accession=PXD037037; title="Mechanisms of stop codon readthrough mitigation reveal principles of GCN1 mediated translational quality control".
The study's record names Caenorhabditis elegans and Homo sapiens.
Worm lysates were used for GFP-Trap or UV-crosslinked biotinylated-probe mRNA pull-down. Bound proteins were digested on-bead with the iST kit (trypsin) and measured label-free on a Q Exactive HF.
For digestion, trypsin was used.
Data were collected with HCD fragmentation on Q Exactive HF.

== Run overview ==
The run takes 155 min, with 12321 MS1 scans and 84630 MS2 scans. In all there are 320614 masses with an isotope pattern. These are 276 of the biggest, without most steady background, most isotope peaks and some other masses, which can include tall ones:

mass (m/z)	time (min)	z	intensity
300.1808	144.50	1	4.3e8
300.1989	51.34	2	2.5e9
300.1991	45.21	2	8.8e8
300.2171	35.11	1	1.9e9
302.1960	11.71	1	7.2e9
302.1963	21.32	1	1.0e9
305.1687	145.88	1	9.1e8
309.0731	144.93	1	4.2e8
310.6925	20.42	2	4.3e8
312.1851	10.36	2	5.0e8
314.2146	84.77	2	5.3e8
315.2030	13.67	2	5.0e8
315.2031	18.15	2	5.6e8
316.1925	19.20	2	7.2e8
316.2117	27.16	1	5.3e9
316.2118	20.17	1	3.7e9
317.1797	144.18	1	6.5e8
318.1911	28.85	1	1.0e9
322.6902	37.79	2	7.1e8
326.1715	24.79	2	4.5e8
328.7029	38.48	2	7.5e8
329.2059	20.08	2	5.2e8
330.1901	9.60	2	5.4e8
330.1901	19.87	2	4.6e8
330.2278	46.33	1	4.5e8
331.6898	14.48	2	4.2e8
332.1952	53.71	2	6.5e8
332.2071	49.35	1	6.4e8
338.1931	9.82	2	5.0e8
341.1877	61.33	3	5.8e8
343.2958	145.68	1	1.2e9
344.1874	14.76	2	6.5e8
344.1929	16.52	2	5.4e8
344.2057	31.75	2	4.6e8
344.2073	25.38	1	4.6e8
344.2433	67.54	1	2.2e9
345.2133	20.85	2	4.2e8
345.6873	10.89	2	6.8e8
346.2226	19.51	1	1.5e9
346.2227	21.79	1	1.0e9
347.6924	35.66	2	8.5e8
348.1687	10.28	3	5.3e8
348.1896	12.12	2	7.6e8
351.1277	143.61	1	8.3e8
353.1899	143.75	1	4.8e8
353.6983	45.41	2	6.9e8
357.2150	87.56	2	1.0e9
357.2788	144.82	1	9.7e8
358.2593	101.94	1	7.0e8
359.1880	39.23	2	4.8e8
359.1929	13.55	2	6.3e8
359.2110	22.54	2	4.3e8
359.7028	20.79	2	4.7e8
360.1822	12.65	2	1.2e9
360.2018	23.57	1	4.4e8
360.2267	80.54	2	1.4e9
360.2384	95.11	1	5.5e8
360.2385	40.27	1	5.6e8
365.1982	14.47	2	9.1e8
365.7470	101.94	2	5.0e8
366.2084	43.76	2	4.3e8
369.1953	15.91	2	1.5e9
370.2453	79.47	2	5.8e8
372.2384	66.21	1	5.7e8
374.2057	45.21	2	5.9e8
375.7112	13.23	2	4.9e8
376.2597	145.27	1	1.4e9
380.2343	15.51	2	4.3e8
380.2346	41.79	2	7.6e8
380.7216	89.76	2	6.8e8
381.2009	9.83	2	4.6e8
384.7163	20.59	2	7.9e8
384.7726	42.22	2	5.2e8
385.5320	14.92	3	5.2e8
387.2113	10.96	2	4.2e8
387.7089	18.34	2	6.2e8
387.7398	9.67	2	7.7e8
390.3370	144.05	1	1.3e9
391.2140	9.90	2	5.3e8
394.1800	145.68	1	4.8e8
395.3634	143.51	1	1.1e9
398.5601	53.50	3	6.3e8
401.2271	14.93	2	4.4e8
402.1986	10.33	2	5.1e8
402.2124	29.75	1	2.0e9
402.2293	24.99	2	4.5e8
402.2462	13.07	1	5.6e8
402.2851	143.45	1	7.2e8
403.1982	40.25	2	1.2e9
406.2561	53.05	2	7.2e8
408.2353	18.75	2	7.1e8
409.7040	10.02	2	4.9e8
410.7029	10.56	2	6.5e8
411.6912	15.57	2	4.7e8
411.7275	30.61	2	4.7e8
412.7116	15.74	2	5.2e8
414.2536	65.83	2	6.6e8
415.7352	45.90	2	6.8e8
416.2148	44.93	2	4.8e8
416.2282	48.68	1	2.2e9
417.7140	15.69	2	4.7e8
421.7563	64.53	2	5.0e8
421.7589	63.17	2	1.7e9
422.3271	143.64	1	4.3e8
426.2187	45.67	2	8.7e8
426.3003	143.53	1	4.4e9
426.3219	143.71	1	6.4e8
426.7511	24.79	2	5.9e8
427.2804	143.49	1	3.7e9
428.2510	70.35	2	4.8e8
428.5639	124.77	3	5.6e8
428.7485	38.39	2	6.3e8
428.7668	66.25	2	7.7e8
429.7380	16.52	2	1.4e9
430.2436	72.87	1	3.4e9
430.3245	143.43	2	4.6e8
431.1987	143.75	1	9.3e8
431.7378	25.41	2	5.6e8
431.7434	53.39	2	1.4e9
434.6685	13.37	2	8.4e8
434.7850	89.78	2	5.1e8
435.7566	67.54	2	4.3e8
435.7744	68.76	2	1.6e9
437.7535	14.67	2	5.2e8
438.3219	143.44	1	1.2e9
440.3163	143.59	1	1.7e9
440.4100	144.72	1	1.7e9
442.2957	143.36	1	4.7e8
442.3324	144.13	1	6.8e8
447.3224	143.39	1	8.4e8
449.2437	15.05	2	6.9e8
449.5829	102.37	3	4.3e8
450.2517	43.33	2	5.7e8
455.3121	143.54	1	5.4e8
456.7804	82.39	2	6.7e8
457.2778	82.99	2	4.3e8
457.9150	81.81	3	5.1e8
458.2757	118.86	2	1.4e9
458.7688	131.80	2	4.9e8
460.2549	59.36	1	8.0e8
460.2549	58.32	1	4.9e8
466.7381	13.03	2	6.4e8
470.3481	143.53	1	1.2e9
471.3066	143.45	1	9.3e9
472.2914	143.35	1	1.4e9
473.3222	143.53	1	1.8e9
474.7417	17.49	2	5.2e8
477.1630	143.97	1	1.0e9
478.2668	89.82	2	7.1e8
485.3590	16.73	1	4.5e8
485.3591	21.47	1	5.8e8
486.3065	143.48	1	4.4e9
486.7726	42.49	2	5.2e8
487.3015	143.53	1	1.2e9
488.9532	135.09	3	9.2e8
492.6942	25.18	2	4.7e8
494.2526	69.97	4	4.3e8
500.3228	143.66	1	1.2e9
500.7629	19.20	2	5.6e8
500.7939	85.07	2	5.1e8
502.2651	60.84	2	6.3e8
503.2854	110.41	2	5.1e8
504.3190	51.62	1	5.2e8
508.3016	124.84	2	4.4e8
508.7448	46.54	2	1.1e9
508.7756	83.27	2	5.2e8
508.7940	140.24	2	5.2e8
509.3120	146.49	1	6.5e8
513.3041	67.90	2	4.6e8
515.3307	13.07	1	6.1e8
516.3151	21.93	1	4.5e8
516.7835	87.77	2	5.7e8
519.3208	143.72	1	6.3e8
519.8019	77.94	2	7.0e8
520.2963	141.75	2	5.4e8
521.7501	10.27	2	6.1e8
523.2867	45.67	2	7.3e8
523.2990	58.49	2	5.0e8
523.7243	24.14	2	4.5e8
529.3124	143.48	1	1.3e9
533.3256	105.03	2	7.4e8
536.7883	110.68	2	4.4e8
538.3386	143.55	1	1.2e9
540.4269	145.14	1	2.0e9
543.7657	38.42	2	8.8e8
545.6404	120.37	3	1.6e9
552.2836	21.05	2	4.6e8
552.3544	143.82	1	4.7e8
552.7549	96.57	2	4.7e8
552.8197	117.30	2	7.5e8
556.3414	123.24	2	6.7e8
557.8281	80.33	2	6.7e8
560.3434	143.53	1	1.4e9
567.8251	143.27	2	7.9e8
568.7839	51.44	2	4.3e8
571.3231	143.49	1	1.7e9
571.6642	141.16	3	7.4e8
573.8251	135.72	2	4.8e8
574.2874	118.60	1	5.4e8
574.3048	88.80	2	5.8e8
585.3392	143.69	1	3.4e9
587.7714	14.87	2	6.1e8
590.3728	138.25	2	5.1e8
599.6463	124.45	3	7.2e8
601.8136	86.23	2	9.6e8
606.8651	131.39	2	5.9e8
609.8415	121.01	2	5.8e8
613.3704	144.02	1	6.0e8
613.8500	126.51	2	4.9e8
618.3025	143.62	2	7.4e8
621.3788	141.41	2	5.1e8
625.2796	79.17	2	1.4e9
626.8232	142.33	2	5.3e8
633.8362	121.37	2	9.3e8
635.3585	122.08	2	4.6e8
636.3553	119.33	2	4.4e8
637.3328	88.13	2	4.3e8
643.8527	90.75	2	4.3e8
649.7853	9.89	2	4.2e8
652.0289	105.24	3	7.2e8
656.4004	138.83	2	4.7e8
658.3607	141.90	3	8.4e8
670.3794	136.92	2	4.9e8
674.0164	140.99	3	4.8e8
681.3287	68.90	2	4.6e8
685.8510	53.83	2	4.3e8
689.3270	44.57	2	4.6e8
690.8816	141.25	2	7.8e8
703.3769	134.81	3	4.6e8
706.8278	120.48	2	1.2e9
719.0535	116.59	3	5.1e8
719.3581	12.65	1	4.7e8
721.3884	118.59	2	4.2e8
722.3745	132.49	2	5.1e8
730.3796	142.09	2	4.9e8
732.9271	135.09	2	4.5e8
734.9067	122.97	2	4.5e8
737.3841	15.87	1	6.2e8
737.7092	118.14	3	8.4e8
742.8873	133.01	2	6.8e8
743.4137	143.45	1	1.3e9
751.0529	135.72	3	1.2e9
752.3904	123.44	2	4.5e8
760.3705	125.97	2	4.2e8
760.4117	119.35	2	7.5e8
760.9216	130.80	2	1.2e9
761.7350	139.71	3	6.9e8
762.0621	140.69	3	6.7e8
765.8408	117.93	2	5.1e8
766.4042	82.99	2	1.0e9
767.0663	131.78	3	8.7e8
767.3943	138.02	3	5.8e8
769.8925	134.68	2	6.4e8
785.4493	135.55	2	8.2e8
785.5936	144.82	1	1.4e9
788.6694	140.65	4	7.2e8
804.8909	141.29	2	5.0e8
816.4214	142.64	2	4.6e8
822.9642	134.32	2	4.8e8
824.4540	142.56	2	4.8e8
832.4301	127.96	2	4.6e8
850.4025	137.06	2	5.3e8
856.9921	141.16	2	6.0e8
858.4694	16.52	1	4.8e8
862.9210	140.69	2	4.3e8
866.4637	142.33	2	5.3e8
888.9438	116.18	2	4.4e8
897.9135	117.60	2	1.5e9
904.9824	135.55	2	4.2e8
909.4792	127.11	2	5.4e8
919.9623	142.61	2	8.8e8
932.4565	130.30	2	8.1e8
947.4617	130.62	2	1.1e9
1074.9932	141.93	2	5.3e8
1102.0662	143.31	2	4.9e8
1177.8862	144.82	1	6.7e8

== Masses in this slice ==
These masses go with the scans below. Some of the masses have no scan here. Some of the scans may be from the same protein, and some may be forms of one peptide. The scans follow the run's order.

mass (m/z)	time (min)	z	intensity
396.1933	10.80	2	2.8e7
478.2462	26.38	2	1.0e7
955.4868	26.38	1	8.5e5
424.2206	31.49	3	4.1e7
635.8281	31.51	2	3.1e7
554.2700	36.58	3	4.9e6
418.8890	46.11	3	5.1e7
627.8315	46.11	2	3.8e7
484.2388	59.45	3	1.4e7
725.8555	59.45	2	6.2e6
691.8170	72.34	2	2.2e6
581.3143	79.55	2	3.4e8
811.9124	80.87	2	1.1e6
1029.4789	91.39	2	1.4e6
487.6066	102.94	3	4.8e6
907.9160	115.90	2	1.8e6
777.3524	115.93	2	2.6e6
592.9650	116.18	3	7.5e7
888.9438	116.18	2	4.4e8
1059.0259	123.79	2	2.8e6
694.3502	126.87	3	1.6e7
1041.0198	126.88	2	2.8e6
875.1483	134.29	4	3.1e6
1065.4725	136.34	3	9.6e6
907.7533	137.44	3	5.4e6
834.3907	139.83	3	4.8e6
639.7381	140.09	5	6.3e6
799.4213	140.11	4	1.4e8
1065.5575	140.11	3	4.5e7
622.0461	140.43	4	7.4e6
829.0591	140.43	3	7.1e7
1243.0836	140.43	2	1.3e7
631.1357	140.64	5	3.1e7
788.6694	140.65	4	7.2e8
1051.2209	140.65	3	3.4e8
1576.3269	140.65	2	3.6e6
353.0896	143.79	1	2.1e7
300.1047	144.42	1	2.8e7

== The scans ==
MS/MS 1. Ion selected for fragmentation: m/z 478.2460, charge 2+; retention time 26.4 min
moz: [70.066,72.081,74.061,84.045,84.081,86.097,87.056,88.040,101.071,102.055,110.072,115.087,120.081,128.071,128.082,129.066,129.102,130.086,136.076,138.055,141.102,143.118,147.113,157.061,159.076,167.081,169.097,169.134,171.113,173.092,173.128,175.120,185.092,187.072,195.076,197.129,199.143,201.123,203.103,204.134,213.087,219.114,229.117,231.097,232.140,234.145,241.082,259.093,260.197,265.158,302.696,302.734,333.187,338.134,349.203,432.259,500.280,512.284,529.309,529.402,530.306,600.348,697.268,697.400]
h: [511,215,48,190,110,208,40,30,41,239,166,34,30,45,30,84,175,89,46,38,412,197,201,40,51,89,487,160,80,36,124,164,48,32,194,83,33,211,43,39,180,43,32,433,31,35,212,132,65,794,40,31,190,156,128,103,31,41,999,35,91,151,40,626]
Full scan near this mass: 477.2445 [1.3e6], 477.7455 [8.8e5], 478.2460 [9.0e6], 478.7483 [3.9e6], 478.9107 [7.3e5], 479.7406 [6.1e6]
Matches:
#1 EEPAPVGTR - almost certain
Protein: SUMO-activating enzyme subunit uba-2 (uba-2, Q9NAN1)
Peak annotations: 529.31 y5+, 265.16 y5++, 697.40 y7+, 70.07 imm(P), 169.10 int. PA, 231.10 a2+, 141.10 int. PA-CO, 102.06 a1+, 72.08 imm(V), 241.08 b2-H2O+, 333.19 y3+, 84.05 imm(E-H2O), 175.12 y1+, 169.13 int. PV-CO, 338.13 b3-H2O+, 600.35 y6+, 259.09 b2+, 349.20 y7++, 432.26 y4+, 197.13 int. PV, 159.08 int. GT, 74.06 imm(T), 512.28 y5-NH3+

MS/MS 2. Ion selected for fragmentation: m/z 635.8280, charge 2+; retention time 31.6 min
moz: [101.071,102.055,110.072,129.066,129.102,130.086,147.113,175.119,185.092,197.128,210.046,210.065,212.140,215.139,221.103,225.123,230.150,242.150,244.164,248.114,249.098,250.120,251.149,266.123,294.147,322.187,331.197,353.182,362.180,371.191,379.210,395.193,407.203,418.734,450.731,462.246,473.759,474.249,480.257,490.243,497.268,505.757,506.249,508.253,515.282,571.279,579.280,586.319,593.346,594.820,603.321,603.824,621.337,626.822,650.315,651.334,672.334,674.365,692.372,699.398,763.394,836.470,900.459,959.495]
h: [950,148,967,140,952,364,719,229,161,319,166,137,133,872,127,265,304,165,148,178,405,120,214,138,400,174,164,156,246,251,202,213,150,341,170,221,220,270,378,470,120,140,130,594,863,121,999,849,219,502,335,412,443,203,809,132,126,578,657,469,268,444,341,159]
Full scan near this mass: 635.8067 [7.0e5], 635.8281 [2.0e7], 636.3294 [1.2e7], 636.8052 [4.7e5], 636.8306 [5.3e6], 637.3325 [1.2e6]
Matches:
#1 EIQHLAPSTM(+15.99)K - almost certain
Protein: a variant or close relative of Actin-1 (act-1, P0DM41)
Peak annotations: 579.28 y5+, 110.07 imm(H), 129.10 y1-H2O+, 101.07 imm(Q), 215.14 a2+, 515.28 y5-CH4SO+, 586.32 y6-CH4SO+, 650.32 y6+, 147.11 y1+, 692.37 b6+, 508.25 b4+, 674.37 b6-H2O+, 490.24 b4-H2O+, 699.40 y7-CH4SO+, 621.34 b5+, 603.82 parent-CH4SO++, 294.15 y2+, 480.26 b9-H2O++, 130.09 y1-NH3+, 418.73 y8-CH4SO++, 900.46 y8+, 603.32 b5-H2O+, 230.15 y2-CH4SO+, 763.39 y7+, 225.12 b2-H2O+, 371.19 b3+, 251.15 int. HL, 395.19 y3+, 626.82 parent-H2O++, 379.21 int. IQH, 322.19 int. HLA, 450.73 y8++, 242.15 int. IQ, 331.20 y3-CH4SO+, 185.09 int. PS, 959.50 b9-H2O+, 353.18 b3-H2O+, 102.06 a1+, 505.76 y9-H2O++, 266.12 int. QH, 506.25 y9-NH3++

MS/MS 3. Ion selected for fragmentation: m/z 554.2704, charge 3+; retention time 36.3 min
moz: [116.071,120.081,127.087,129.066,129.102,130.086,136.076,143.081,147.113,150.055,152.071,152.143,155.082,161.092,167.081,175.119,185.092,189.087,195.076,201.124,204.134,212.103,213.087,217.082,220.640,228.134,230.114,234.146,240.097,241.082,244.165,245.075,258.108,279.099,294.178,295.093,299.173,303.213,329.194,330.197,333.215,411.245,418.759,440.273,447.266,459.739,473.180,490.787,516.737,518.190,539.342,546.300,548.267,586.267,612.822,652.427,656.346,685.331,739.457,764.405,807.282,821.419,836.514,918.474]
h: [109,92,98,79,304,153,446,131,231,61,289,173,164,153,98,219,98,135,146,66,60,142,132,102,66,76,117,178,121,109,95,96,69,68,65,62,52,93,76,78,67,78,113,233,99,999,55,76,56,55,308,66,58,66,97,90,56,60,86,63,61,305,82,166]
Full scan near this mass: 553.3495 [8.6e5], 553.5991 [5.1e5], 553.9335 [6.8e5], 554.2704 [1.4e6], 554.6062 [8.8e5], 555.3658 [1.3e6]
Matches: not identified

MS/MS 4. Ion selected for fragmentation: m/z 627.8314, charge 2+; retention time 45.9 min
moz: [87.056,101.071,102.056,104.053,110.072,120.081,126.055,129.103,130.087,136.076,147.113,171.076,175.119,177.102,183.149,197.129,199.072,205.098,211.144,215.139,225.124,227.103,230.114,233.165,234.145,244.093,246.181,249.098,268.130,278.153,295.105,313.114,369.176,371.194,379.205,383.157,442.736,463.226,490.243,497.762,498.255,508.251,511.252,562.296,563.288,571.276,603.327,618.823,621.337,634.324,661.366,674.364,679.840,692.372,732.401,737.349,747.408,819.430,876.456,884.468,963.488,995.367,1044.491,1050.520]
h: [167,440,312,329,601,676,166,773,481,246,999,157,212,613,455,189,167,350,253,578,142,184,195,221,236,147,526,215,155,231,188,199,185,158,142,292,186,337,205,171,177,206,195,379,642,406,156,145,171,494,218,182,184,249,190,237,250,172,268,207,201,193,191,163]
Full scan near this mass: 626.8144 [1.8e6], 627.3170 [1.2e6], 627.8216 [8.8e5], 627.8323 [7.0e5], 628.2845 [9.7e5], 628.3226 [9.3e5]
Relative to scan 2, this peptide measures about 15.99 Da lighter. Shared peaks include that scan's b3+, b4+, b5+, b6+ and y1+. Shifted by that mass: that scan's y2+ to 278.15, y3+ to 379.21, y5+ to 563.29, y6+ to 634.32, y7+ to 747.41.
Matches:
#1 EIQHLAPSTMK - almost certain
Protein: a variant or close relative of Actin-1 (act-1, P0DM41)
Peak annotations: 147.11 y1+, 129.10 y1-H2O+, 563.29 y5+, 110.07 imm(H), 215.14 a2+, 634.32 y6+, 130.09 y1-NH3+, 101.07 imm(Q), 104.05 imm(M), 102.06 a1+, 876.46 b8+, 747.41 y7+, 692.37 b6+, 278.15 y2+, 884.47 y8+, 508.25 b4+, 490.24 b4-H2O+, 442.74 y8++, 674.36 b6-H2O+, 498.26 y9-NH3++, 621.34 b5+, 497.76 y9-H2O++, 371.19 b3+, 603.33 b5-H2O+, 618.82 parent-H2O++, 225.12 b2-H2O+, 379.21 y3+

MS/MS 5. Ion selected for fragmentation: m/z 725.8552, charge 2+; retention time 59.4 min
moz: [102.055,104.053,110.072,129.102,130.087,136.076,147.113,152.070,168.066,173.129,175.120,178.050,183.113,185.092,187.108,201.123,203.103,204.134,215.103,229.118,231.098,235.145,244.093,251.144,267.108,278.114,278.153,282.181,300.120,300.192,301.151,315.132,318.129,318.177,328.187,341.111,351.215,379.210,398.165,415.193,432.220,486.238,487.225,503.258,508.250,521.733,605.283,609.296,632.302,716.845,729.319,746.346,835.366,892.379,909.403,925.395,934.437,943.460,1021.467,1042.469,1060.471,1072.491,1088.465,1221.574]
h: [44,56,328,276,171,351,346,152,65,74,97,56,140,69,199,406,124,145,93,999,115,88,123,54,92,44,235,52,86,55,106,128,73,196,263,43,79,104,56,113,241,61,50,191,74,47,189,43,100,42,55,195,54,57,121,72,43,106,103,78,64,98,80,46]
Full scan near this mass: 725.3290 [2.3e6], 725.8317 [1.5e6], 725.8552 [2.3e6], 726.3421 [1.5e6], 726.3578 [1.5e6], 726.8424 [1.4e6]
Matches:
#1 AGIHETSYNSIMK - almost certain
Protein: Actin-1 (act-1, P0DM41) (or a close relative)
Peak annotations: 136.08 imm(Y), 147.11 y1+, 110.07 imm(H), 129.10 y1-H2O+, 278.15 y2+, 605.28 y10++, 130.09 y1-NH3+, 943.46 y8+, 379.21 b4+, 1072.49 y9+, 300.12 int. ETS-H2O, 351.22 a4+, 1042.47 b10-H2O+, 508.25 b5+, 318.13 int. ETS, 1060.47 b10+, 104.05 imm(M), 487.23 b9++, 521.73 b10-H2O++, 102.06 imm(E), 609.30 b6+, 716.85 parent-H2O++

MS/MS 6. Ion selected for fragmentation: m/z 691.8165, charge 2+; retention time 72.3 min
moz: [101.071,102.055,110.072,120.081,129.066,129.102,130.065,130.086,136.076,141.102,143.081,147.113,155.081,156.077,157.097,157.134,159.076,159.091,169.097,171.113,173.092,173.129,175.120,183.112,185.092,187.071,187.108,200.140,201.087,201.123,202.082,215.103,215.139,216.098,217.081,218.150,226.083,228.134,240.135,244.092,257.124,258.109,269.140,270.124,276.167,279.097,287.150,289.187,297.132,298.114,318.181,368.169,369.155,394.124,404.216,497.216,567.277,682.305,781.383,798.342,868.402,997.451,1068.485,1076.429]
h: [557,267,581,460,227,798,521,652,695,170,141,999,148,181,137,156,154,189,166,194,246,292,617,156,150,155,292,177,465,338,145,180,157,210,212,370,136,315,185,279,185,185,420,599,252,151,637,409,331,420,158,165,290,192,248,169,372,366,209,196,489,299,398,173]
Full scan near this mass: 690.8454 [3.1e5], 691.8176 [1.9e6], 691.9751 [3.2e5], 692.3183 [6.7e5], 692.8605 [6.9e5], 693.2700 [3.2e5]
Matches:
#1 QWAESVDYDAAK - almost certain
Protein: SUMO-activating enzyme subunit uba-2 (uba-2, Q9NAN1)
Peak annotations: 147.11 y1+, 129.10 y1-H2O+, 136.08 imm(Y), 130.09 y1-NH3+, 287.15 a2+, 101.07 a1+, 868.40 y8+, 201.09 int. AE, 289.19 y3+, 1068.49 y10+, 567.28 y5+, 218.15 y2+, 682.31 y6+, 201.12 y2-NH3+, 297.13 b2-H2O+, 997.45 y9+, 187.11 int. SV, 369.16 b3-NH3+, 102.06 imm(E), 404.22 y4+, 173.09 int. AE-CO, 217.08 int. ES, 781.38 y7+, 798.34 b7-H2O+, 394.12 int. DYD, 159.09 imm(W), 258.11 int. DAA, 215.10 int. VD, 200.14 y2-H2O+, 1076.43 b9-H2O+, 497.22 b4-H2O+, 169.10 int. SV-H2O, 368.17 b3-H2O+, 187.07 int. DA, 159.08 int. DA-CO, 279.10 int. DY, 143.08 int. AA

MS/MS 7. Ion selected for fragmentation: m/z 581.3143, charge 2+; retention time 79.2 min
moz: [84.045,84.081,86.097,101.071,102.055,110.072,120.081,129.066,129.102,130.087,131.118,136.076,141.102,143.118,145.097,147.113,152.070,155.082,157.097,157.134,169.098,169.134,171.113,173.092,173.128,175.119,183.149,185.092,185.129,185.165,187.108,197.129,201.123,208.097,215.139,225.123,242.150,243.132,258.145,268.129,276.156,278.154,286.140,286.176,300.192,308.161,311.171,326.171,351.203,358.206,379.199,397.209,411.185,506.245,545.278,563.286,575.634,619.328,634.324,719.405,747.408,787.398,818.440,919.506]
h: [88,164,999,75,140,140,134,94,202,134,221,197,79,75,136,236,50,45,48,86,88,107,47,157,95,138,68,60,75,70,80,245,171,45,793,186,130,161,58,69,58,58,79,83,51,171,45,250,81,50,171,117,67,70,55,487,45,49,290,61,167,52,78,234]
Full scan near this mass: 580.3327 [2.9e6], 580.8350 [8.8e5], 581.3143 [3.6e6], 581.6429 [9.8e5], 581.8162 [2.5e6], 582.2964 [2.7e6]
Matches:
#1 EITALAPSTMK - almost certain
Protein: Actin-1 (act-1, P0DM41) (or a close relative)
Peak annotations: 86.10 imm(L/I), 215.14 a2+, 563.29 y5+, 634.32 y6+, 326.17 b3-H2O+, 147.11 y1+, 919.51 y9+, 129.10 y1-H2O+, 225.12 b2-H2O+, 379.20 y3+, 747.41 y7+, 84.08 imm(K-NH3), 243.13 b2+, 173.09 int. TA, 102.06 a1+, 145.10 int. TA-CO, 130.09 y1-NH3+, 397.21 b4-H2O+, 169.10 int. AP, 84.05 imm(E-H2O), 157.13 int. AL-CO, 286.18 int. ITA, 141.10 int. AP-CO, 286.14 int. PST, 818.44 y8+, 185.13 int. AL, 268.13 int. PST-H2O, 185.09 int. PS, 278.15 y2+, 545.28 y5-H2O+, 157.10 int. PS-CO, 155.08 int. TA-H2O

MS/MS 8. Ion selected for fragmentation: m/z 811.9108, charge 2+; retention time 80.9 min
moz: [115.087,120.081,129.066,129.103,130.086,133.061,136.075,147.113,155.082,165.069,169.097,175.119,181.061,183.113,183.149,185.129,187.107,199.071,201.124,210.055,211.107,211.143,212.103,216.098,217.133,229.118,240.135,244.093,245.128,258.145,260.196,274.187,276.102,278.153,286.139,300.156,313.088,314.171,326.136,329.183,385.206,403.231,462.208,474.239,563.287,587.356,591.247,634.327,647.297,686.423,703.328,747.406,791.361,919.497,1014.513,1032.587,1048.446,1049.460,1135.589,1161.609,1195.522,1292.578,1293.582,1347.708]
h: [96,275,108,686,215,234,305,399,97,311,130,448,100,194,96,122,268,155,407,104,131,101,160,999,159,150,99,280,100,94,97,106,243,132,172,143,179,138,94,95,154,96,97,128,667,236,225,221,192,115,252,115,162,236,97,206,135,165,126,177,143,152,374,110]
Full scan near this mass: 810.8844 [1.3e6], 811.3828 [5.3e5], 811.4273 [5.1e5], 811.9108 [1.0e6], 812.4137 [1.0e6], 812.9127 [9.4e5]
Relative to scan 7, this peptide measures about 461.19 Da heavier. Recurring here: that scan's y1+, y2+, y5+, y6+, y7+ and y9+.
Matches:
#1 M(+15.99)QK(+58.01)EITALAPSTMK - more likely than not
Protein: Actin-1 (act-1, P0DM41) (or a close relative), if the peptide is right
Peak annotations: 129.10 y1-H2O+, 563.29 y5+, 147.11 y1+, 276.10 b2+, 919.50 y9+, 591.25 b4+, 634.33 y6+, 130.09 y1-NH3+, 1032.59 y10+, 1161.61 y11+, 286.14 int. PST, 212.10 b2-CH4SO+, 278.15 y2+, 747.41 y7+, 1347.71 y12+, 462.21 b3+

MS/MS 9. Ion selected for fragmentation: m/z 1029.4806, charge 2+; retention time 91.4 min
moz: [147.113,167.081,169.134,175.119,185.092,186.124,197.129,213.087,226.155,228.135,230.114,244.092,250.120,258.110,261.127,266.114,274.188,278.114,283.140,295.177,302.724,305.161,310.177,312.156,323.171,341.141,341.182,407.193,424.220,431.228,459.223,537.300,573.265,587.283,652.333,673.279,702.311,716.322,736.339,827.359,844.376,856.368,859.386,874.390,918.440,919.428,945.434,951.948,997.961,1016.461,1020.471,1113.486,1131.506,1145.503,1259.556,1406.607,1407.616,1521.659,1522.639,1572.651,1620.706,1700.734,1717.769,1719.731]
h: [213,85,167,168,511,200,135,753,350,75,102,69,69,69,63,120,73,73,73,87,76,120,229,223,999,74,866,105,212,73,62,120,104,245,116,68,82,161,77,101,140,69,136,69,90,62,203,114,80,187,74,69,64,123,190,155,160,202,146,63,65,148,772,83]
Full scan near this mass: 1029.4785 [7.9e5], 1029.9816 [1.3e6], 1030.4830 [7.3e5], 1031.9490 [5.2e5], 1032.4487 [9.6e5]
Matches: none found

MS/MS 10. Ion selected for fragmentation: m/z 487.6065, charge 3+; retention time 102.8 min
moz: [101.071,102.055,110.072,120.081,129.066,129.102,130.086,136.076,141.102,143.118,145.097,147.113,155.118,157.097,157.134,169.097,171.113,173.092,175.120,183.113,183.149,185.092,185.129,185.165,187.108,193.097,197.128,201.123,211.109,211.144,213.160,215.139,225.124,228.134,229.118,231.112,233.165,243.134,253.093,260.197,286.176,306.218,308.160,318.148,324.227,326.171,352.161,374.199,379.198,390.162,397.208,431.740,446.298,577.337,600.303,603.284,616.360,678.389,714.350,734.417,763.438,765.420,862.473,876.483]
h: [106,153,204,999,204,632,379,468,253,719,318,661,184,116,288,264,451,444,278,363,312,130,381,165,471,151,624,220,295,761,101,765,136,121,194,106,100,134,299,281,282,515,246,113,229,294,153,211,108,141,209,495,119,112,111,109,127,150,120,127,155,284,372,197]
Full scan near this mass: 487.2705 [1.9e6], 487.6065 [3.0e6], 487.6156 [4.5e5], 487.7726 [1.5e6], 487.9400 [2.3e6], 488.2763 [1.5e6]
Against scan 7, this peptide measures about 299.18 Da heavier. The peaks in common include that scan's b2+ and y1+. Shifted by that mass: that scan's y2+ to 577.34 (y4+ here), y3+ to 678.39 (y5+ here), y5+ to 862.47 (y7+ here).
Matches:
#1 EITALAPSTMK(+58.01)IK - more likely than not
Protein: Actin-1 (act-1, P0DM41) (or a close relative), if the peptide is right
Peak annotations: 215.14 a2+, 147.11 y1+, 129.10 y1-H2O+, 431.74 y7++, 130.09 y1-NH3+, 862.47 y7+, 326.17 b3-H2O+, 765.42 y6+, 286.18 int. ITA, 260.20 y2+, 397.21 b4-H2O+, 102.06 a1+, 678.39 y5+, 225.12 b2-H2O+, 243.13 b2+, 446.30 y3+, 577.34 y4+, 603.28 int. PSTMK(+58.01)

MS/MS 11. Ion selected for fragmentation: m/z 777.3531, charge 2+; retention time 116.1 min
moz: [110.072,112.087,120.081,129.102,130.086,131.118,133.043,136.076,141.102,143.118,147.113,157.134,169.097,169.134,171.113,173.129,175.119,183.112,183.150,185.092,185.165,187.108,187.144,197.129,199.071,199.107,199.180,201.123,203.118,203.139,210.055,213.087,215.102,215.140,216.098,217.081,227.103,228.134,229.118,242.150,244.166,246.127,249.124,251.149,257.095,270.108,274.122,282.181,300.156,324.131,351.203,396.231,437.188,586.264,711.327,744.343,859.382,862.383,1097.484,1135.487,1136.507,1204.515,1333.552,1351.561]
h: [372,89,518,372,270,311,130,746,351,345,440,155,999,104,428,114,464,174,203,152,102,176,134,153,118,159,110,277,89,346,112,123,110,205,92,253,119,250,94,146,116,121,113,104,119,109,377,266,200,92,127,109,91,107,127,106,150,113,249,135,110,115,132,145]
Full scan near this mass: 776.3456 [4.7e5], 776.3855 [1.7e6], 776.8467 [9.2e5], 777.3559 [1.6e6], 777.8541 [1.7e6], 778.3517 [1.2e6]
Matches:
#1 LC(+57.02)YVAHDFESELA - highly likely
Protein: a variant or close relative of Actin-1 (act-1, P0DM41)
Peak annotations: 136.08 imm(Y), 120.08 imm(F), 274.12 b2+, 110.07 imm(H), 203.14 y2+, 859.38 b7+, 1351.56 b11+, 1135.49 b9+, 1333.55 b11-H2O+, 133.04 imm(C(cam)), 246.13 a2+, 1204.52 b10-H2O+, 744.34 b6+, 324.13 int. AHD, 437.19 b3+

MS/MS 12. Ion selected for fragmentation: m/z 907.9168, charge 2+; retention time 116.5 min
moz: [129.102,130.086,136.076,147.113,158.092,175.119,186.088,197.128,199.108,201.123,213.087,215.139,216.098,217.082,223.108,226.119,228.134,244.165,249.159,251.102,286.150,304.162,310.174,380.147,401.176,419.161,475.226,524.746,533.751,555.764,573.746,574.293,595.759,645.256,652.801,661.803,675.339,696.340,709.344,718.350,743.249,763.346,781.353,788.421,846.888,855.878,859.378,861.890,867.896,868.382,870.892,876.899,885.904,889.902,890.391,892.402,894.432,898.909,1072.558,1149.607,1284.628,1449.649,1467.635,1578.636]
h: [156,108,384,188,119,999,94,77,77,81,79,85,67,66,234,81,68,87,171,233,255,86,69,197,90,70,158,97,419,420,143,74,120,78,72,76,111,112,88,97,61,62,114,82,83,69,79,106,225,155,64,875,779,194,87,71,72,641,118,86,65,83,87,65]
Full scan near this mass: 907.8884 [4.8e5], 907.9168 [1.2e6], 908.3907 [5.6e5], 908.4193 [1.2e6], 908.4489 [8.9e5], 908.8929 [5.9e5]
Matches:
#1 SYELPDGQVITVGNER, carrying a calcium ion in place of two protons (+37.947 Da) at an undetermined site - highly likely
Protein: Actin-1 (act-1, P0DM41) (or a close relative)
Peak annotations: 175.12 y1+, 898.91 parent-H2O++, 136.08 imm(Y), 286.15 y2-H2O+, 223.11 a2+, 251.10 b2+, 380.15 b3+, 475.23 y4+, 158.09 y1-NH3+, 1072.56 y10+, 675.34 y6+, 718.35 y13++, 401.18 y3-NH3+, 709.34 y13-H2O++, 304.16 y2+, 788.42 y7+, 661.80 y12++, 574.29 y5+, 652.80 y12-H2O++, 855.88 y15-NH3++, 743.25 b6+

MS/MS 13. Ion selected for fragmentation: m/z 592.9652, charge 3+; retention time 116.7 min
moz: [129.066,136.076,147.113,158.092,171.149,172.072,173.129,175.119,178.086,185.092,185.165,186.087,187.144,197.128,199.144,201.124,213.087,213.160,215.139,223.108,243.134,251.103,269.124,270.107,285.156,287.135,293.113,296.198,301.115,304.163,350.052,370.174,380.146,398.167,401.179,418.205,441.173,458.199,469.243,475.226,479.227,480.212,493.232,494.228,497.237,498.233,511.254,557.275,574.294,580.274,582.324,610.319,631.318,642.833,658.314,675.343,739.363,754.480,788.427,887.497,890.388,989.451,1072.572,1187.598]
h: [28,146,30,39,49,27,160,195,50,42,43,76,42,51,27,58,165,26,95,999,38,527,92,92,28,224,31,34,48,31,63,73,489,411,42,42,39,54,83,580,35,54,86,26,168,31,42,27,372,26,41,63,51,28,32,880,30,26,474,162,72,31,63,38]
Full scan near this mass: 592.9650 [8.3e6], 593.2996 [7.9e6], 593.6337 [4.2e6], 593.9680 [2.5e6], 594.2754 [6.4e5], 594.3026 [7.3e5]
Against scan 12, this peptide measures about 37.95 Da lighter. Shared peaks include scan 12's b3+, y1+, y2+, y4+, y5+, y6+, y7+ and y10+. Shifted by that mass, divided by the ion's charge: scan 12's y12++ to 642.83.
Matches:
#1 SYELPDGQVITVGNER - almost certain
Protein: Actin-1 (act-1, P0DM41) (or a close relative)
Peak annotations: 223.11 a2+, 675.34 y6+, 475.23 y4+, 251.10 b2+, 380.15 b3+, 788.43 y7+, 398.17 int. PDGQ, 574.29 y5+, 287.14 y2-NH3+, 175.12 y1+, 497.24 int. PDGQV, 213.09 int. PD, 887.50 y8+, 173.13 int. TV-CO, 136.08 imm(Y), 215.14 int. IT, 270.11 int. PDG, 493.23 b4+, 186.09 int. GQ, 890.39 b8+, 610.32 int. PDGQVI, 1072.57 y10+, 201.12 int. TV, 458.20 y4-NH3+, 197.13 int. IT-H2O, 301.12 int. DGQ, 185.17 int. VI-CO, 187.14 int. IT-CO, 185.09 int. PD-CO, 401.18 y3-NH3+, 418.21 y3+, 158.09 y1-NH3+, 243.13 int. EL, 1187.60 y11+, 658.31 y6-NH3+, 293.11 int. YE, 304.16 y2+, 989.45 b9+, 642.83 y12++, 285.16 int. GQV, 172.07 int. GN, 557.28 y5-NH3+, 213.16 int. VI

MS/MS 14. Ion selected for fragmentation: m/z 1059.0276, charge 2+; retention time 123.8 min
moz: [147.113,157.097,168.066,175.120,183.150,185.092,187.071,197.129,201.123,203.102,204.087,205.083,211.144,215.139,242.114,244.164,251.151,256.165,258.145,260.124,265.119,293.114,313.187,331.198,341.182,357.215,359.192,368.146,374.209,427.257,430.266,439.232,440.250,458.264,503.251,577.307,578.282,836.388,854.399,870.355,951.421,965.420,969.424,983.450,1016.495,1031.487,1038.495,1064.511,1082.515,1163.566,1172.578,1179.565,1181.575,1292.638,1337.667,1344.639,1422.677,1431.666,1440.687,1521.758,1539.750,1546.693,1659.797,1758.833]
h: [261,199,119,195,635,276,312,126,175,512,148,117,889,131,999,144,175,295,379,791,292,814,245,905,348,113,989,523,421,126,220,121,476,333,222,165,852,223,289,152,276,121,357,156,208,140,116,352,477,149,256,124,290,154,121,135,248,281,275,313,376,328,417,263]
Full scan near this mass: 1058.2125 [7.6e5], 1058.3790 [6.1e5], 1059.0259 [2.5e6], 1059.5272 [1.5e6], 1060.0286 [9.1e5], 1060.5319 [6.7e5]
Matches:
#1 TTGVVLDSGDGVTHTVPIYEG - almost certain
Protein: Actin-1 (act-1, P0DM41) (or a close relative)
Peak annotations: 242.11 b3-H2O+, 359.19 b4+, 331.20 a4+, 211.14 int. PI, 578.28 y5+, 293.11 int. YE, 260.12 b3+, 183.15 int. PI-CO, 368.15 y3+, 203.10 b2+, 440.25 b5-H2O+, 374.21 int. PIY, 1659.80 y16+, 258.15 int. TGV, 1539.75 b16+, 341.18 b4-H2O+, 458.26 b5+, 1546.69 y15+, 1521.76 b16-H2O+, 187.07 y2-H2O+, 256.17 int. GVV, 265.12 int. YE-CO, 1431.67 y14+, 185.09 b2-H2O+, 1440.69 b15+, 1758.83 y17+, 1172.58 y11+, 1422.68 b15-H2O+, 503.25 int. PIYE, 430.27 a5+, 1016.50 y9+, 157.10 int. GV, 201.12 int. VT, 1344.64 y13+, 197.13 int. VP, 427.26 int. VVLD, 439.23 int. VTHT, 205.08 y2+, 357.22 int. TGVV

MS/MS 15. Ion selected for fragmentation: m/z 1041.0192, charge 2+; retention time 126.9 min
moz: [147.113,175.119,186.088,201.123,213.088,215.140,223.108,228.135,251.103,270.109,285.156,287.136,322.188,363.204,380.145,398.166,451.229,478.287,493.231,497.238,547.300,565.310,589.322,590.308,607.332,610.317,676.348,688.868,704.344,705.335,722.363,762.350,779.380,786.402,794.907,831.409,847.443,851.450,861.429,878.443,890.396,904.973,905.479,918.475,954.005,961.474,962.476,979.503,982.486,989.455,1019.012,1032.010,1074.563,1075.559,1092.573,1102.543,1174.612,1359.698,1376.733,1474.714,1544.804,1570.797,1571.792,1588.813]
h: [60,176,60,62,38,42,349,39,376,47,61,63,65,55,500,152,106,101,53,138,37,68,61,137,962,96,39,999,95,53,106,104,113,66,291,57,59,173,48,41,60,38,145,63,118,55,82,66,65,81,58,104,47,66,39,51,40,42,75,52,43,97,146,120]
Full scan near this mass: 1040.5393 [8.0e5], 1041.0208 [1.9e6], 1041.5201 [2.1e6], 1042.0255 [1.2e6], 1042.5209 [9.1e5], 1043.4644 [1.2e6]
Against scan 13, the neutral mass is about 304.15 Da heavier. The peaks in common include that scan's b2+, b3+, b4+, b8+, b9+ and y1+. Shifted by that mass: that scan's y3+ to 722.36 (y5+ here), y4+ to 779.38 (y6+ here), y5+ to 878.44 (y7+ here), y6+ to 979.50 (y8+ here), y7+ to 1092.57 (y9+ here).
Matches:
#1 SYELPDGQVITVGN(+0.98)ERFR - almost certain
Protein: Actin-1 (act-1, P0DM41) (or a close relative)
Peak annotations: 688.87 y12++, 607.33 y4+, 380.15 b3+, 251.10 b2+, 223.11 a2+, 794.91 y14++, 175.12 y1+, 851.45 y15++, 398.17 int. PDGQ, 1571.79 y14-NH3+, 497.24 int. PDGQV, 590.31 y4-NH3+, 1588.81 y14+, 779.38 y6+, 722.36 y5+, 762.35 y6-NH3+, 1032.01 parent-H2O++, 478.29 y3+, 1570.80 y14-H2O+, 610.32 int. PDGQVI, 704.34 y5-H2O+, 962.48 y8-NH3+, 989.46 b9+, 1376.73 y12+, 979.50 y8+, 786.40 y14-NH3++, 1075.56 y9-NH3+, 322.19 y2+, 201.12 int. TV, 589.32 y4-H2O+, 285.16 int. GQV, 186.09 int. GQ, 890.40 b8+, 961.47 y8-H2O+, 493.23 b4+, 705.34 y5-NH3+, 1474.71 b14+, 1102.54 b10+, 861.43 y7-NH3+, 270.11 int. PDG, 1074.56 y9-H2O+, 1359.70 b13+, 215.14 int. IT, 878.44 y7+, 1174.61 y10-NH3+, 1092.57 y9+, 228.14 int. QV, 213.09 int. PD

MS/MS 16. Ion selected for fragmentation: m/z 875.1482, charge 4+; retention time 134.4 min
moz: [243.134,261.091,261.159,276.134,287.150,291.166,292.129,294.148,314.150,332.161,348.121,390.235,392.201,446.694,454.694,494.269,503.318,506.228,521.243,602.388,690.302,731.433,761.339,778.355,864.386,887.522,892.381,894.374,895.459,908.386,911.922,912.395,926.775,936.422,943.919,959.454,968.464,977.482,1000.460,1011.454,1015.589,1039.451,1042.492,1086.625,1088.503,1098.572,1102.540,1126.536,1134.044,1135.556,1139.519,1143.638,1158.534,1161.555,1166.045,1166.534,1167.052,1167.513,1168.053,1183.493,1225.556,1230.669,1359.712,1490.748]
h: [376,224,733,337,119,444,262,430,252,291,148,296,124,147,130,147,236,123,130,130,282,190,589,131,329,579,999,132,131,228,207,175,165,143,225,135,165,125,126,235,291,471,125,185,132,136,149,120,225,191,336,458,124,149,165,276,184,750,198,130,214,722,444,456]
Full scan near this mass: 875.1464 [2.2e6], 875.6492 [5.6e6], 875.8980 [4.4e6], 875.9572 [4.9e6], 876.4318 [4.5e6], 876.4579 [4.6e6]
Matches:
#1 FRC(+57.02)PEAMFQPSFLGM(+15.99)ESAGIHETSYNSIM(+15.99)K - highly likely
Protein: Actin-1 (act-1, P0DM41)
Peak annotations: 892.38 b7+, 1167.51 b9+, 761.34 b6+, 1039.45 b8+, 294.15 y2+, 1139.52 a9+, 864.39 a7+, 332.16 int. PSF, 690.30 b5+, 1166.53 parent+++, 314.15 int. PSF-H2O, 1011.45 a8+, 943.92 y17++, 1134.04 y21-CH4SO++, 1225.56 y10+, 911.92 y17-CH4SO++, 1166.05 y21++, 968.46 y18-CH4SO++, 1161.56 y10-CH4SO+, 494.27 y4+, 446.69 b7++, 959.45 y8+, 1088.50 y9+, 895.46 y8-CH4SO+, 1000.46 y18++, 287.15 b2-NH3+
Probably co-isolated: FIMESGAQGVEVIVSGK [z=2] - 261.16 b2+, 291.17 y3+, 390.24 y4+, 392.20 b3+, 503.32 y5+, 521.24 b4+, 602.39 y6+, 731.43 y7+, 887.52 y9+, 1086.63 y11+, 1143.64 y12+, 1230.67 y13+, 1359.71 y14+, 1490.75 y15+

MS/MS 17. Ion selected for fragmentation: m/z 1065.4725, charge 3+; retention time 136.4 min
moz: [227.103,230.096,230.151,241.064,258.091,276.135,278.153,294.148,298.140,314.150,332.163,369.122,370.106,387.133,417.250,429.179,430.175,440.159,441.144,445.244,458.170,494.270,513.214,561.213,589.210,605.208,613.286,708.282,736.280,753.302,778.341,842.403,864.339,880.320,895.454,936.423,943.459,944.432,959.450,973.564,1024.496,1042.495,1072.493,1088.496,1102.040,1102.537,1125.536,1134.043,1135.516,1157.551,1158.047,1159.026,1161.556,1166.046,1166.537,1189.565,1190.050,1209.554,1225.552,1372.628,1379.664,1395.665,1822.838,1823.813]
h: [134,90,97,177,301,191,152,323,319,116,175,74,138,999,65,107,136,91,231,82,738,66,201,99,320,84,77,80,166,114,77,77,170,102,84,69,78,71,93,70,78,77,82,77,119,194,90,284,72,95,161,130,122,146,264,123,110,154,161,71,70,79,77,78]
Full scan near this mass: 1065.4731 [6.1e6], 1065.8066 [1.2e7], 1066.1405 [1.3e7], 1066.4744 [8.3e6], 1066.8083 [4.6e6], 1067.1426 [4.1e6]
Relative to scan 16, this peptide measures about 303.17 Da lighter. Recurring here: that scan's y2+, y8+, y9+, y10+ and y21++. Moved by the same mass: scan 16's b5+ to 387.13 (b3+ here), b6+ to 458.17 (b4+ here), b7+ to 589.21 (b5+ here), b8+ to 736.28 (b6+ here), b9+ to 864.34 (b7+ here).
Matches:
#1 C(+57.02)PEAMFQPSFLGM(+15.99)ESAGIHETSYNSIM(+15.99)K - highly likely
Protein: Actin-1 (act-1, P0DM41)
Peak annotations: 387.13 b3+, 458.17 b4+, 294.15 y2+, 589.21 b5+, 298.14 int. PEA, 258.09 b2+, 1134.04 y21-CH4SO++, 1166.54 y21++ M+1, 276.14 int. FQ, 332.16 int. PSF, 864.34 b7+, 736.28 b6+, 1225.55 y10+, 1166.05 y21++, 430.18 a4+, 227.10 int. PE, 1161.56 y10-CH4SO+, 314.15 int. PSF-H2O, 429.18 int. PEAM, 561.21 a5+, 230.15 y2-CH4SO+, 959.45 y8+, 440.16 b4-H2O+, 230.10 a2+, 895.45 y8-CH4SO+, 445.24 int. PSFL, 708.28 a6+, 1395.67 y12+, 1024.50 y9-CH4SO+, 613.29 y10++, 1822.84 y17-CH4SO+, 1088.50 y9+, 369.12 b3-H2O+

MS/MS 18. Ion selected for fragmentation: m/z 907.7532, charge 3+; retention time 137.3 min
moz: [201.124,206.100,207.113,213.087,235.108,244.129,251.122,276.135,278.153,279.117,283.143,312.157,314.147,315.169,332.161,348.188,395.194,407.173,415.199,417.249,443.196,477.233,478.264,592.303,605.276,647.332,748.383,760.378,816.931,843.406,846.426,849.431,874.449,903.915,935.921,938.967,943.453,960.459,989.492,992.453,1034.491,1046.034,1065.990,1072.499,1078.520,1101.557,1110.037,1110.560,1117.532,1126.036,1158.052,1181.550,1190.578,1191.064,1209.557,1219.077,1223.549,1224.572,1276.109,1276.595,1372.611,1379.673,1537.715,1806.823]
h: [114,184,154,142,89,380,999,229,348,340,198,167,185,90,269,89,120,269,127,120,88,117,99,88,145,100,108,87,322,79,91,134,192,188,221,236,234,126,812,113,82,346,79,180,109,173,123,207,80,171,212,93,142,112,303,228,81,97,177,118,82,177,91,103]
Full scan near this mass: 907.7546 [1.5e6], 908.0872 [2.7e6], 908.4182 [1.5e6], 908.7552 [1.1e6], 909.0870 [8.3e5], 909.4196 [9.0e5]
Against scan 5, the neutral mass is about 1270.54 Da heavier. Shared peaks include that scan's y2+, y8+, y9+ and y10++.
Matches:
#1 MFQPSFLGM(+15.99)ESAGIHETSYNSIMK - almost certain
Protein: Actin-1 (act-1, P0DM41)
Peak annotations: 251.12 a2+, 278.15 y2+, 279.12 b2+, 1209.56 y10+, 332.16 int. PSF, 407.17 b3+, 943.45 y8+, 935.92 y17++, 1158.05 y21++, 903.92 y17-CH4SO++, 314.15 int. PSF-H2O, 1072.50 y9+, 1379.67 y12+, 1126.04 y21-CH4SO++, 605.28 y10++, 960.46 y18-CH4SO++, 992.45 y18++, 1806.82 y17-CH4SO+, 478.26 y4+, 1537.72 y14+, 592.30 y5+, 760.38 y14-H2O++, 1065.99 y19++

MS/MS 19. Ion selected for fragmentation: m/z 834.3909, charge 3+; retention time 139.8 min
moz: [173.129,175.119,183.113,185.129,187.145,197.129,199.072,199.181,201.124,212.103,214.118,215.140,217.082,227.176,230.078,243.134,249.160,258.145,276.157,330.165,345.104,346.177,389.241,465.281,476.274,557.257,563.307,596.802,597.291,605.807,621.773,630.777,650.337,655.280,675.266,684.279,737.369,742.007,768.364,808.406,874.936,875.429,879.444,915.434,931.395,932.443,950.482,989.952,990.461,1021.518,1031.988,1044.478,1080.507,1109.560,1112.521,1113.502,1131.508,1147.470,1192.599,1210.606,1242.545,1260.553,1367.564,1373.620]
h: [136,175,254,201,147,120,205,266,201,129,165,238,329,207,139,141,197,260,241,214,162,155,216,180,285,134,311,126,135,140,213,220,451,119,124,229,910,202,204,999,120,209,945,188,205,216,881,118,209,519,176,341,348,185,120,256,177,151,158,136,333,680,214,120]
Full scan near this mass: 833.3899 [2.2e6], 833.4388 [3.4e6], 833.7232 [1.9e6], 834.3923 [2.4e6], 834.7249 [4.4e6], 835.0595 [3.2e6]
Matches:
#1 LC(+57.02)YVAH(+15.99)DFESELAAAASSSSLEK - more likely than not
Protein: a variant or close relative of Actin-1 (act-1, P0DM41), if the peptide is right
Peak annotations: 808.41 y8+, 879.44 y9+, 737.37 y7+, 950.48 y10+, 1021.52 y11+, 650.34 y6+, 217.08 int. ES, 563.31 y5+, 476.27 y4+, 258.15 y2-H2O+, 1113.50 b21++, 183.11 int. SL-H2O, 276.16 y2+, 215.14 int. EL-CO, 684.28 b11++, 389.24 y3+, 1367.56 b11+, 330.17 int. SEL, 199.07 int. ES-H2O, 185.13 int. LA, 201.12 int. SL, 214.12 int. AAA, 243.13 int. EL, 173.13 int. SL-CO

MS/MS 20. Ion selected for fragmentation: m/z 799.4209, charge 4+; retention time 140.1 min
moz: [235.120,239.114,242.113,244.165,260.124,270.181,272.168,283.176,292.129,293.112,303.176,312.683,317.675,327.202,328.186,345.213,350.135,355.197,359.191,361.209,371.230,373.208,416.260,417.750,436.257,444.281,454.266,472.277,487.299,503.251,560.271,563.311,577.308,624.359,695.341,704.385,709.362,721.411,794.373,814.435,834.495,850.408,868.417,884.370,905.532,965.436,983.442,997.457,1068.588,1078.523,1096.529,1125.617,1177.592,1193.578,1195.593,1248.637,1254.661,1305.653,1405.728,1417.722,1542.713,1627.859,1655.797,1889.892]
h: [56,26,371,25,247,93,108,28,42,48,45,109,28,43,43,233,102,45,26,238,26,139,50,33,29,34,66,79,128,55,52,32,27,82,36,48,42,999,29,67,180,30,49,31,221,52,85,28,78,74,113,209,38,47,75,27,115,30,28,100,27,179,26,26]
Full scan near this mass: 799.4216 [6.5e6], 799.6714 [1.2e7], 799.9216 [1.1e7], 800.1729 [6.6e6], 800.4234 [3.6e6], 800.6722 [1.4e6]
Matches:
#1 TTGIVLDTGDGVTHTVPIYEGYALPHAIQR - almost certain
Protein: a variant or close relative of Actin-1 (act-1, P0DM41)
Peak annotations: 721.41 y6+, 242.11 b3-H2O+, 260.12 b3+, 361.21 y6++, 345.21 a4+, 905.53 y8+, 1125.62 y10+, 834.50 y7+, 1627.86 y14+, 373.21 b4+, 487.30 y4+, 1254.66 y11+, 312.68 y5++, 350.14 int. YEG, 1417.72 y12+, 270.18 int. GIV, 624.36 y5+, 472.28 b5+, 1068.59 y9+, 814.44 y14++, 454.27 b5-H2O+, 235.12 int. PH, 503.25 int. PIYE, 560.27 int. PIYEG, 416.26 y3+, 704.39 y6-NH3+, 293.11 int. YE, 303.18 y2+, 355.20 b4-H2O+, 328.19 int. VLD, 292.13 int. GYA, 709.36 y12++, 444.28 a5+, 417.75 y7++, 563.31 y10++, 1305.65 y24++, 371.23 int. TGIV, 239.11 int. TH

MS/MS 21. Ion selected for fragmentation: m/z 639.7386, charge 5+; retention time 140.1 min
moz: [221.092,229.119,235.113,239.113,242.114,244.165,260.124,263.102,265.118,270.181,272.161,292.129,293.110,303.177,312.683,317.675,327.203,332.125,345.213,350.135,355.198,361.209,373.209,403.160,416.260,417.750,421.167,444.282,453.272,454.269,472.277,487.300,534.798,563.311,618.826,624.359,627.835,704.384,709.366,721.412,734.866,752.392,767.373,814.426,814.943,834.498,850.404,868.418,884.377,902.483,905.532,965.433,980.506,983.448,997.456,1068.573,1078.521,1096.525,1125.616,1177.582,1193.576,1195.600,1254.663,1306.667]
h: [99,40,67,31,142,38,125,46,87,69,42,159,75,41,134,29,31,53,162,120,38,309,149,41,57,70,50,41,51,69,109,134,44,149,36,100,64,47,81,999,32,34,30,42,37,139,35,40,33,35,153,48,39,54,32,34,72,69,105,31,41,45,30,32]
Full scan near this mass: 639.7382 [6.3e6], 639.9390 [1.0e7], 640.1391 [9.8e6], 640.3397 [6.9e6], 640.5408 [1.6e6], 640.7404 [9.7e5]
Same neutral mass as scan 20, in a different charge state and at about the same time. Recurring here: that scan's y7+, y7++, y8+, y10+, y10++, y11+, y12++ and y14++.
Matches:
#1 TTGIVLDTGDGVTHTVPIYEGYALPHAIQR - almost certain
Protein: a variant or close relative of Actin-1 (act-1, P0DM41)
Peak annotations: 721.41 y6+, 361.21 y6++, 345.21 a4+, 292.13 int. GYA, 905.53 y8+, 373.21 b4+, 563.31 y10++, 242.11 b3-H2O+, 834.50 y7+, 487.30 y4+, 312.68 y5++, 260.12 b3+, 350.14 int. YEG, 472.28 b5+, 1125.62 y10+, 624.36 y5+, 221.09 int. GY, 709.37 y12++, 417.75 y7++, 454.27 b5-H2O+, 270.18 int. GIV, 627.84 y11++, 416.26 y3+, 332.13 int. YEG-H2O, 453.27 y8++, 704.38 y6-NH3+, 534.80 y9++, 272.16 int. TGI, 814.43 y14++, 303.18 y2+, 444.28 a5+, 229.12 int. LD, 355.20 b4-H2O+, 618.83 y11-H2O++, 734.87 b15++, 239.11 int. TH, 1254.66 y11+

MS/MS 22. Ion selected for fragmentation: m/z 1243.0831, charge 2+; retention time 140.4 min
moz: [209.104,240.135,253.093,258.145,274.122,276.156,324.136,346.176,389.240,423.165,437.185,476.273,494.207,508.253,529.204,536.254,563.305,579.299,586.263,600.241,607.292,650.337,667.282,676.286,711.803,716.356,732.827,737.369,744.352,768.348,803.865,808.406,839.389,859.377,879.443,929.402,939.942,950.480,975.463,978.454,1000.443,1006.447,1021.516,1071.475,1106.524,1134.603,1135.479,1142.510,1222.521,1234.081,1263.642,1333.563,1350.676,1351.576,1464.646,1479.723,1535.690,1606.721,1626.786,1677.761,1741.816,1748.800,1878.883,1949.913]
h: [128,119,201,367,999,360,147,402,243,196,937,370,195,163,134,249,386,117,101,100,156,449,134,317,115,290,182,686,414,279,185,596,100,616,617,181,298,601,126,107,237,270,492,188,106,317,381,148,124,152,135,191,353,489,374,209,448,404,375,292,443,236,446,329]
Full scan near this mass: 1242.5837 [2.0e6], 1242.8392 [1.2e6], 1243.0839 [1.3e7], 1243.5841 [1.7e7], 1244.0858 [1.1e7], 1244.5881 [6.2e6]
Relative to scan 11, this peptide measures about 931.46 Da heavier. The peaks in common include scan 11's b2+, b3+, b6+, b7+, b9+ and b11+. Shifted by that mass: that scan's y2+ to 1134.60 (y12+ here).
Matches:
#1 LC(+57.02)YVAHDFESELAAAASSSSLEK - almost certain
Protein: a variant or close relative of Actin-1 (act-1, P0DM41)
Peak annotations: 274.12 b2+, 437.19 b3+, 737.37 y7+, 879.44 y9+, 859.38 b7+, 950.48 y10+, 808.41 y8+, 1021.52 y11+, 1351.58 b11+, 650.34 y6+, 1535.69 b13+, 1878.88 y18+, 1741.82 y17+, 744.35 b6+, 1606.72 b14+, 563.31 y5+, 1135.48 b9+, 1626.79 y16+, 1464.65 b12+, 476.27 y4+, 258.15 y2-H2O+, 276.16 y2+, 1350.68 y14+, 1949.91 y19+, 676.29 b11++, 1134.60 y12+, 939.94 y18++, 1677.76 b15+, 716.36 a6+, 768.35 b13++, 1006.45 b8+, 536.25 b4+, 389.24 y3+, 1748.80 b16+, 1479.72 y15+, 253.09 int. HD, 494.21 int. C(+57.02)YVA, 1333.56 b11-H2O+, 803.87 b14++, 732.83 b12++, 607.29 b5+, 1234.08 parent-H2O++, 1263.64 y13+, 667.28 b11-H2O++, 529.20 int. HDFE, 209.10 int. AH, 975.46 y19++, 1222.52 b10+, 579.30 a5+, 978.45 a8+, 1106.52 y21++, 839.39 b15++

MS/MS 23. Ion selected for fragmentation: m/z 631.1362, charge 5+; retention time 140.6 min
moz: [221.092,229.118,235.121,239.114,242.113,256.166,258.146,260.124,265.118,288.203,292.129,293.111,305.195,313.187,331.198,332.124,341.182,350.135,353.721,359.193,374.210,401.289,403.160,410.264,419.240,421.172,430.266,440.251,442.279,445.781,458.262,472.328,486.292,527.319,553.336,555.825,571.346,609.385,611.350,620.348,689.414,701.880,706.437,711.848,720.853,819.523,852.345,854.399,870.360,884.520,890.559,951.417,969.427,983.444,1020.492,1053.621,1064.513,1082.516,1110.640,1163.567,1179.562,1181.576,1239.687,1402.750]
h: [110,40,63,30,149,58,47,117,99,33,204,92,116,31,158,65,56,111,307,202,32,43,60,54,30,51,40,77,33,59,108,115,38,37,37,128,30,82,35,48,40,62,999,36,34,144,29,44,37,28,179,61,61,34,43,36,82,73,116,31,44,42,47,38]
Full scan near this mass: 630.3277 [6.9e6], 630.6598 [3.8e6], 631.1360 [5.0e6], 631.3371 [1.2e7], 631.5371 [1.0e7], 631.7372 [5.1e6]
Compared with scan 14, the neutral mass is about 1034.60 Da heavier. Recurring here: scan 14's b3+, b4+ and b5+. Moved by the same mass: that scan's y2+ to 1239.69 (y11+ here), y3+ to 1402.75 (y12+ here).
Matches:
#1 TTGVVLDSGDGVTHTVPIYEGYALPHAILR - almost certain
Protein: Actin-1 (act-1, P0DM41) (or a close relative)
Peak annotations: 706.44 y6+, 353.72 y6++, 292.13 int. GYA, 359.19 b4+, 890.56 y8+, 331.20 a4+, 242.11 b3-H2O+, 819.52 y7+, 555.83 y10++, 260.12 b3+, 1110.64 y10+, 305.20 y5++, 472.33 y4+, 350.14 int. YEG, 221.09 int. GY, 458.26 b5+, 265.12 int. YE-CO, 293.11 int. YE, 609.39 y5+, 440.25 b5-H2O+, 332.12 int. YEG-H2O, 235.12 int. PH, 701.88 y12++, 445.78 y8++, 256.17 int. GVV, 341.18 b4-H2O+, 410.26 y7++, 421.17 int. EGYA, 620.35 y11++, 258.15 int. TGV, 1239.69 y11+, 401.29 y3+, 689.41 y6-NH3+, 229.12 int. LD, 430.27 a5+, 1402.75 y12+, 527.32 y9++, 553.34 b6-H2O+, 1053.62 y9+, 711.85 b15-H2O++, 720.85 b15++, 288.20 y2+, 374.21 int. PIY, 239.11 int. TH, 571.35 b6+, 419.24 int. ALPH

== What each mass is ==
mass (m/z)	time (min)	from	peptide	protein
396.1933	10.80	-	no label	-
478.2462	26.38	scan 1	EEPAPVGTR	uba-2
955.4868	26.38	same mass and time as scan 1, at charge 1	EEPAPVGTR	uba-2
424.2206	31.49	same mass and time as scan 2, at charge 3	EIQHLAPSTM(+15.99)K	a variant or close relative of act-1
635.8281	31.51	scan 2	EIQHLAPSTM(+15.99)K	a variant or close relative of act-1
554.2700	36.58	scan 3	no label	-
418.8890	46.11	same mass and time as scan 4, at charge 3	EIQHLAPSTMK	a variant or close relative of act-1
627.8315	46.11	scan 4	EIQHLAPSTMK	a variant or close relative of act-1
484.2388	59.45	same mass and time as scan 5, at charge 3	AGIHETSYNSIMK	act-1 (or a close relative)
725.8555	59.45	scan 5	AGIHETSYNSIMK	act-1 (or a close relative)
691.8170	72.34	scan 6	QWAESVDYDAAK	uba-2
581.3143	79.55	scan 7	EITALAPSTMK	act-1 (or a close relative)
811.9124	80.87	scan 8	M(+15.99)QK(+58.01)EITALAPSTMK (uncertain)	act-1 (or a close relative), if the peptide is right
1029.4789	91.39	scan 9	no label	-
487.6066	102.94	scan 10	EITALAPSTMK(+58.01)IK (uncertain)	act-1 (or a close relative), if the peptide is right
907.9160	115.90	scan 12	SYELPDGQVITVGNER with a calcium ion in place of two protons (+37.947 Da); the site is not settled	act-1 (or a close relative)
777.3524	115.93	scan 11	LC(+57.02)YVAHDFESELA	a variant or close relative of act-1
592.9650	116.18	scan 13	SYELPDGQVITVGNER	act-1 (or a close relative)
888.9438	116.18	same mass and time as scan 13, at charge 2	SYELPDGQVITVGNER	act-1 (or a close relative)
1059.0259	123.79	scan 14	TTGVVLDSGDGVTHTVPIYEG	act-1 (or a close relative)
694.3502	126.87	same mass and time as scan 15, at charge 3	SYELPDGQVITVGN(+0.98)ERFR	act-1 (or a close relative)
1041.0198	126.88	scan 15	SYELPDGQVITVGN(+0.98)ERFR	act-1 (or a close relative)
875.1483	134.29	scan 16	FRC(+57.02)PEAMFQPSFLGM(+15.99)ESAGIHETSYNSIM(+15.99)K	act-1
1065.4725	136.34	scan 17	C(+57.02)PEAMFQPSFLGM(+15.99)ESAGIHETSYNSIM(+15.99)K	act-1
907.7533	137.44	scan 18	MFQPSFLGM(+15.99)ESAGIHETSYNSIMK	act-1
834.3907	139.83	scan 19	LC(+57.02)YVAH(+15.99)DFESELAAAASSSSLEK (uncertain)	a variant or close relative of act-1, if the peptide is right
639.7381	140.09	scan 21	TTGIVLDTGDGVTHTVPIYEGYALPHAIQR	a variant or close relative of act-1
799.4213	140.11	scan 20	TTGIVLDTGDGVTHTVPIYEGYALPHAIQR	a variant or close relative of act-1
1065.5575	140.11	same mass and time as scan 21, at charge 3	TTGIVLDTGDGVTHTVPIYEGYALPHAIQR	a variant or close relative of act-1
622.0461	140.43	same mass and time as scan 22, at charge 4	LC(+57.02)YVAHDFESELAAAASSSSLEK	a variant or close relative of act-1
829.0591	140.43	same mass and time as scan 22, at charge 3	LC(+57.02)YVAHDFESELAAAASSSSLEK	a variant or close relative of act-1
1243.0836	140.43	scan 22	LC(+57.02)YVAHDFESELAAAASSSSLEK	a variant or close relative of act-1
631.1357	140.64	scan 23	TTGVVLDSGDGVTHTVPIYEGYALPHAILR	act-1 (or a close relative)
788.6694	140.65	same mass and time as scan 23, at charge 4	TTGVVLDSGDGVTHTVPIYEGYALPHAILR	act-1 (or a close relative)
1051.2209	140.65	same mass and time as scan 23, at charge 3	TTGVVLDSGDGVTHTVPIYEGYALPHAILR	act-1 (or a close relative)
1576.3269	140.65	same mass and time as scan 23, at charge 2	TTGVVLDSGDGVTHTVPIYEGYALPHAILR	act-1 (or a close relative)
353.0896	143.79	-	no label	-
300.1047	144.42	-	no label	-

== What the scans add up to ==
- Scans 1 and 6: 2 peptides of SUMO-activating enzyme subunit uba-2 (uba-2, Q9NAN1). These scans cover residues 229-249 of its 582 residues.
- Scans 2, 4, 5, 7, 11, 12, 13, 14, 15, 16, 17, 18, 20, 21, 22 and 23: 13 peptides of Actin-1 (act-1, P0DM41) or of its close relatives. Scans 8, 10 and 19 may belong here too.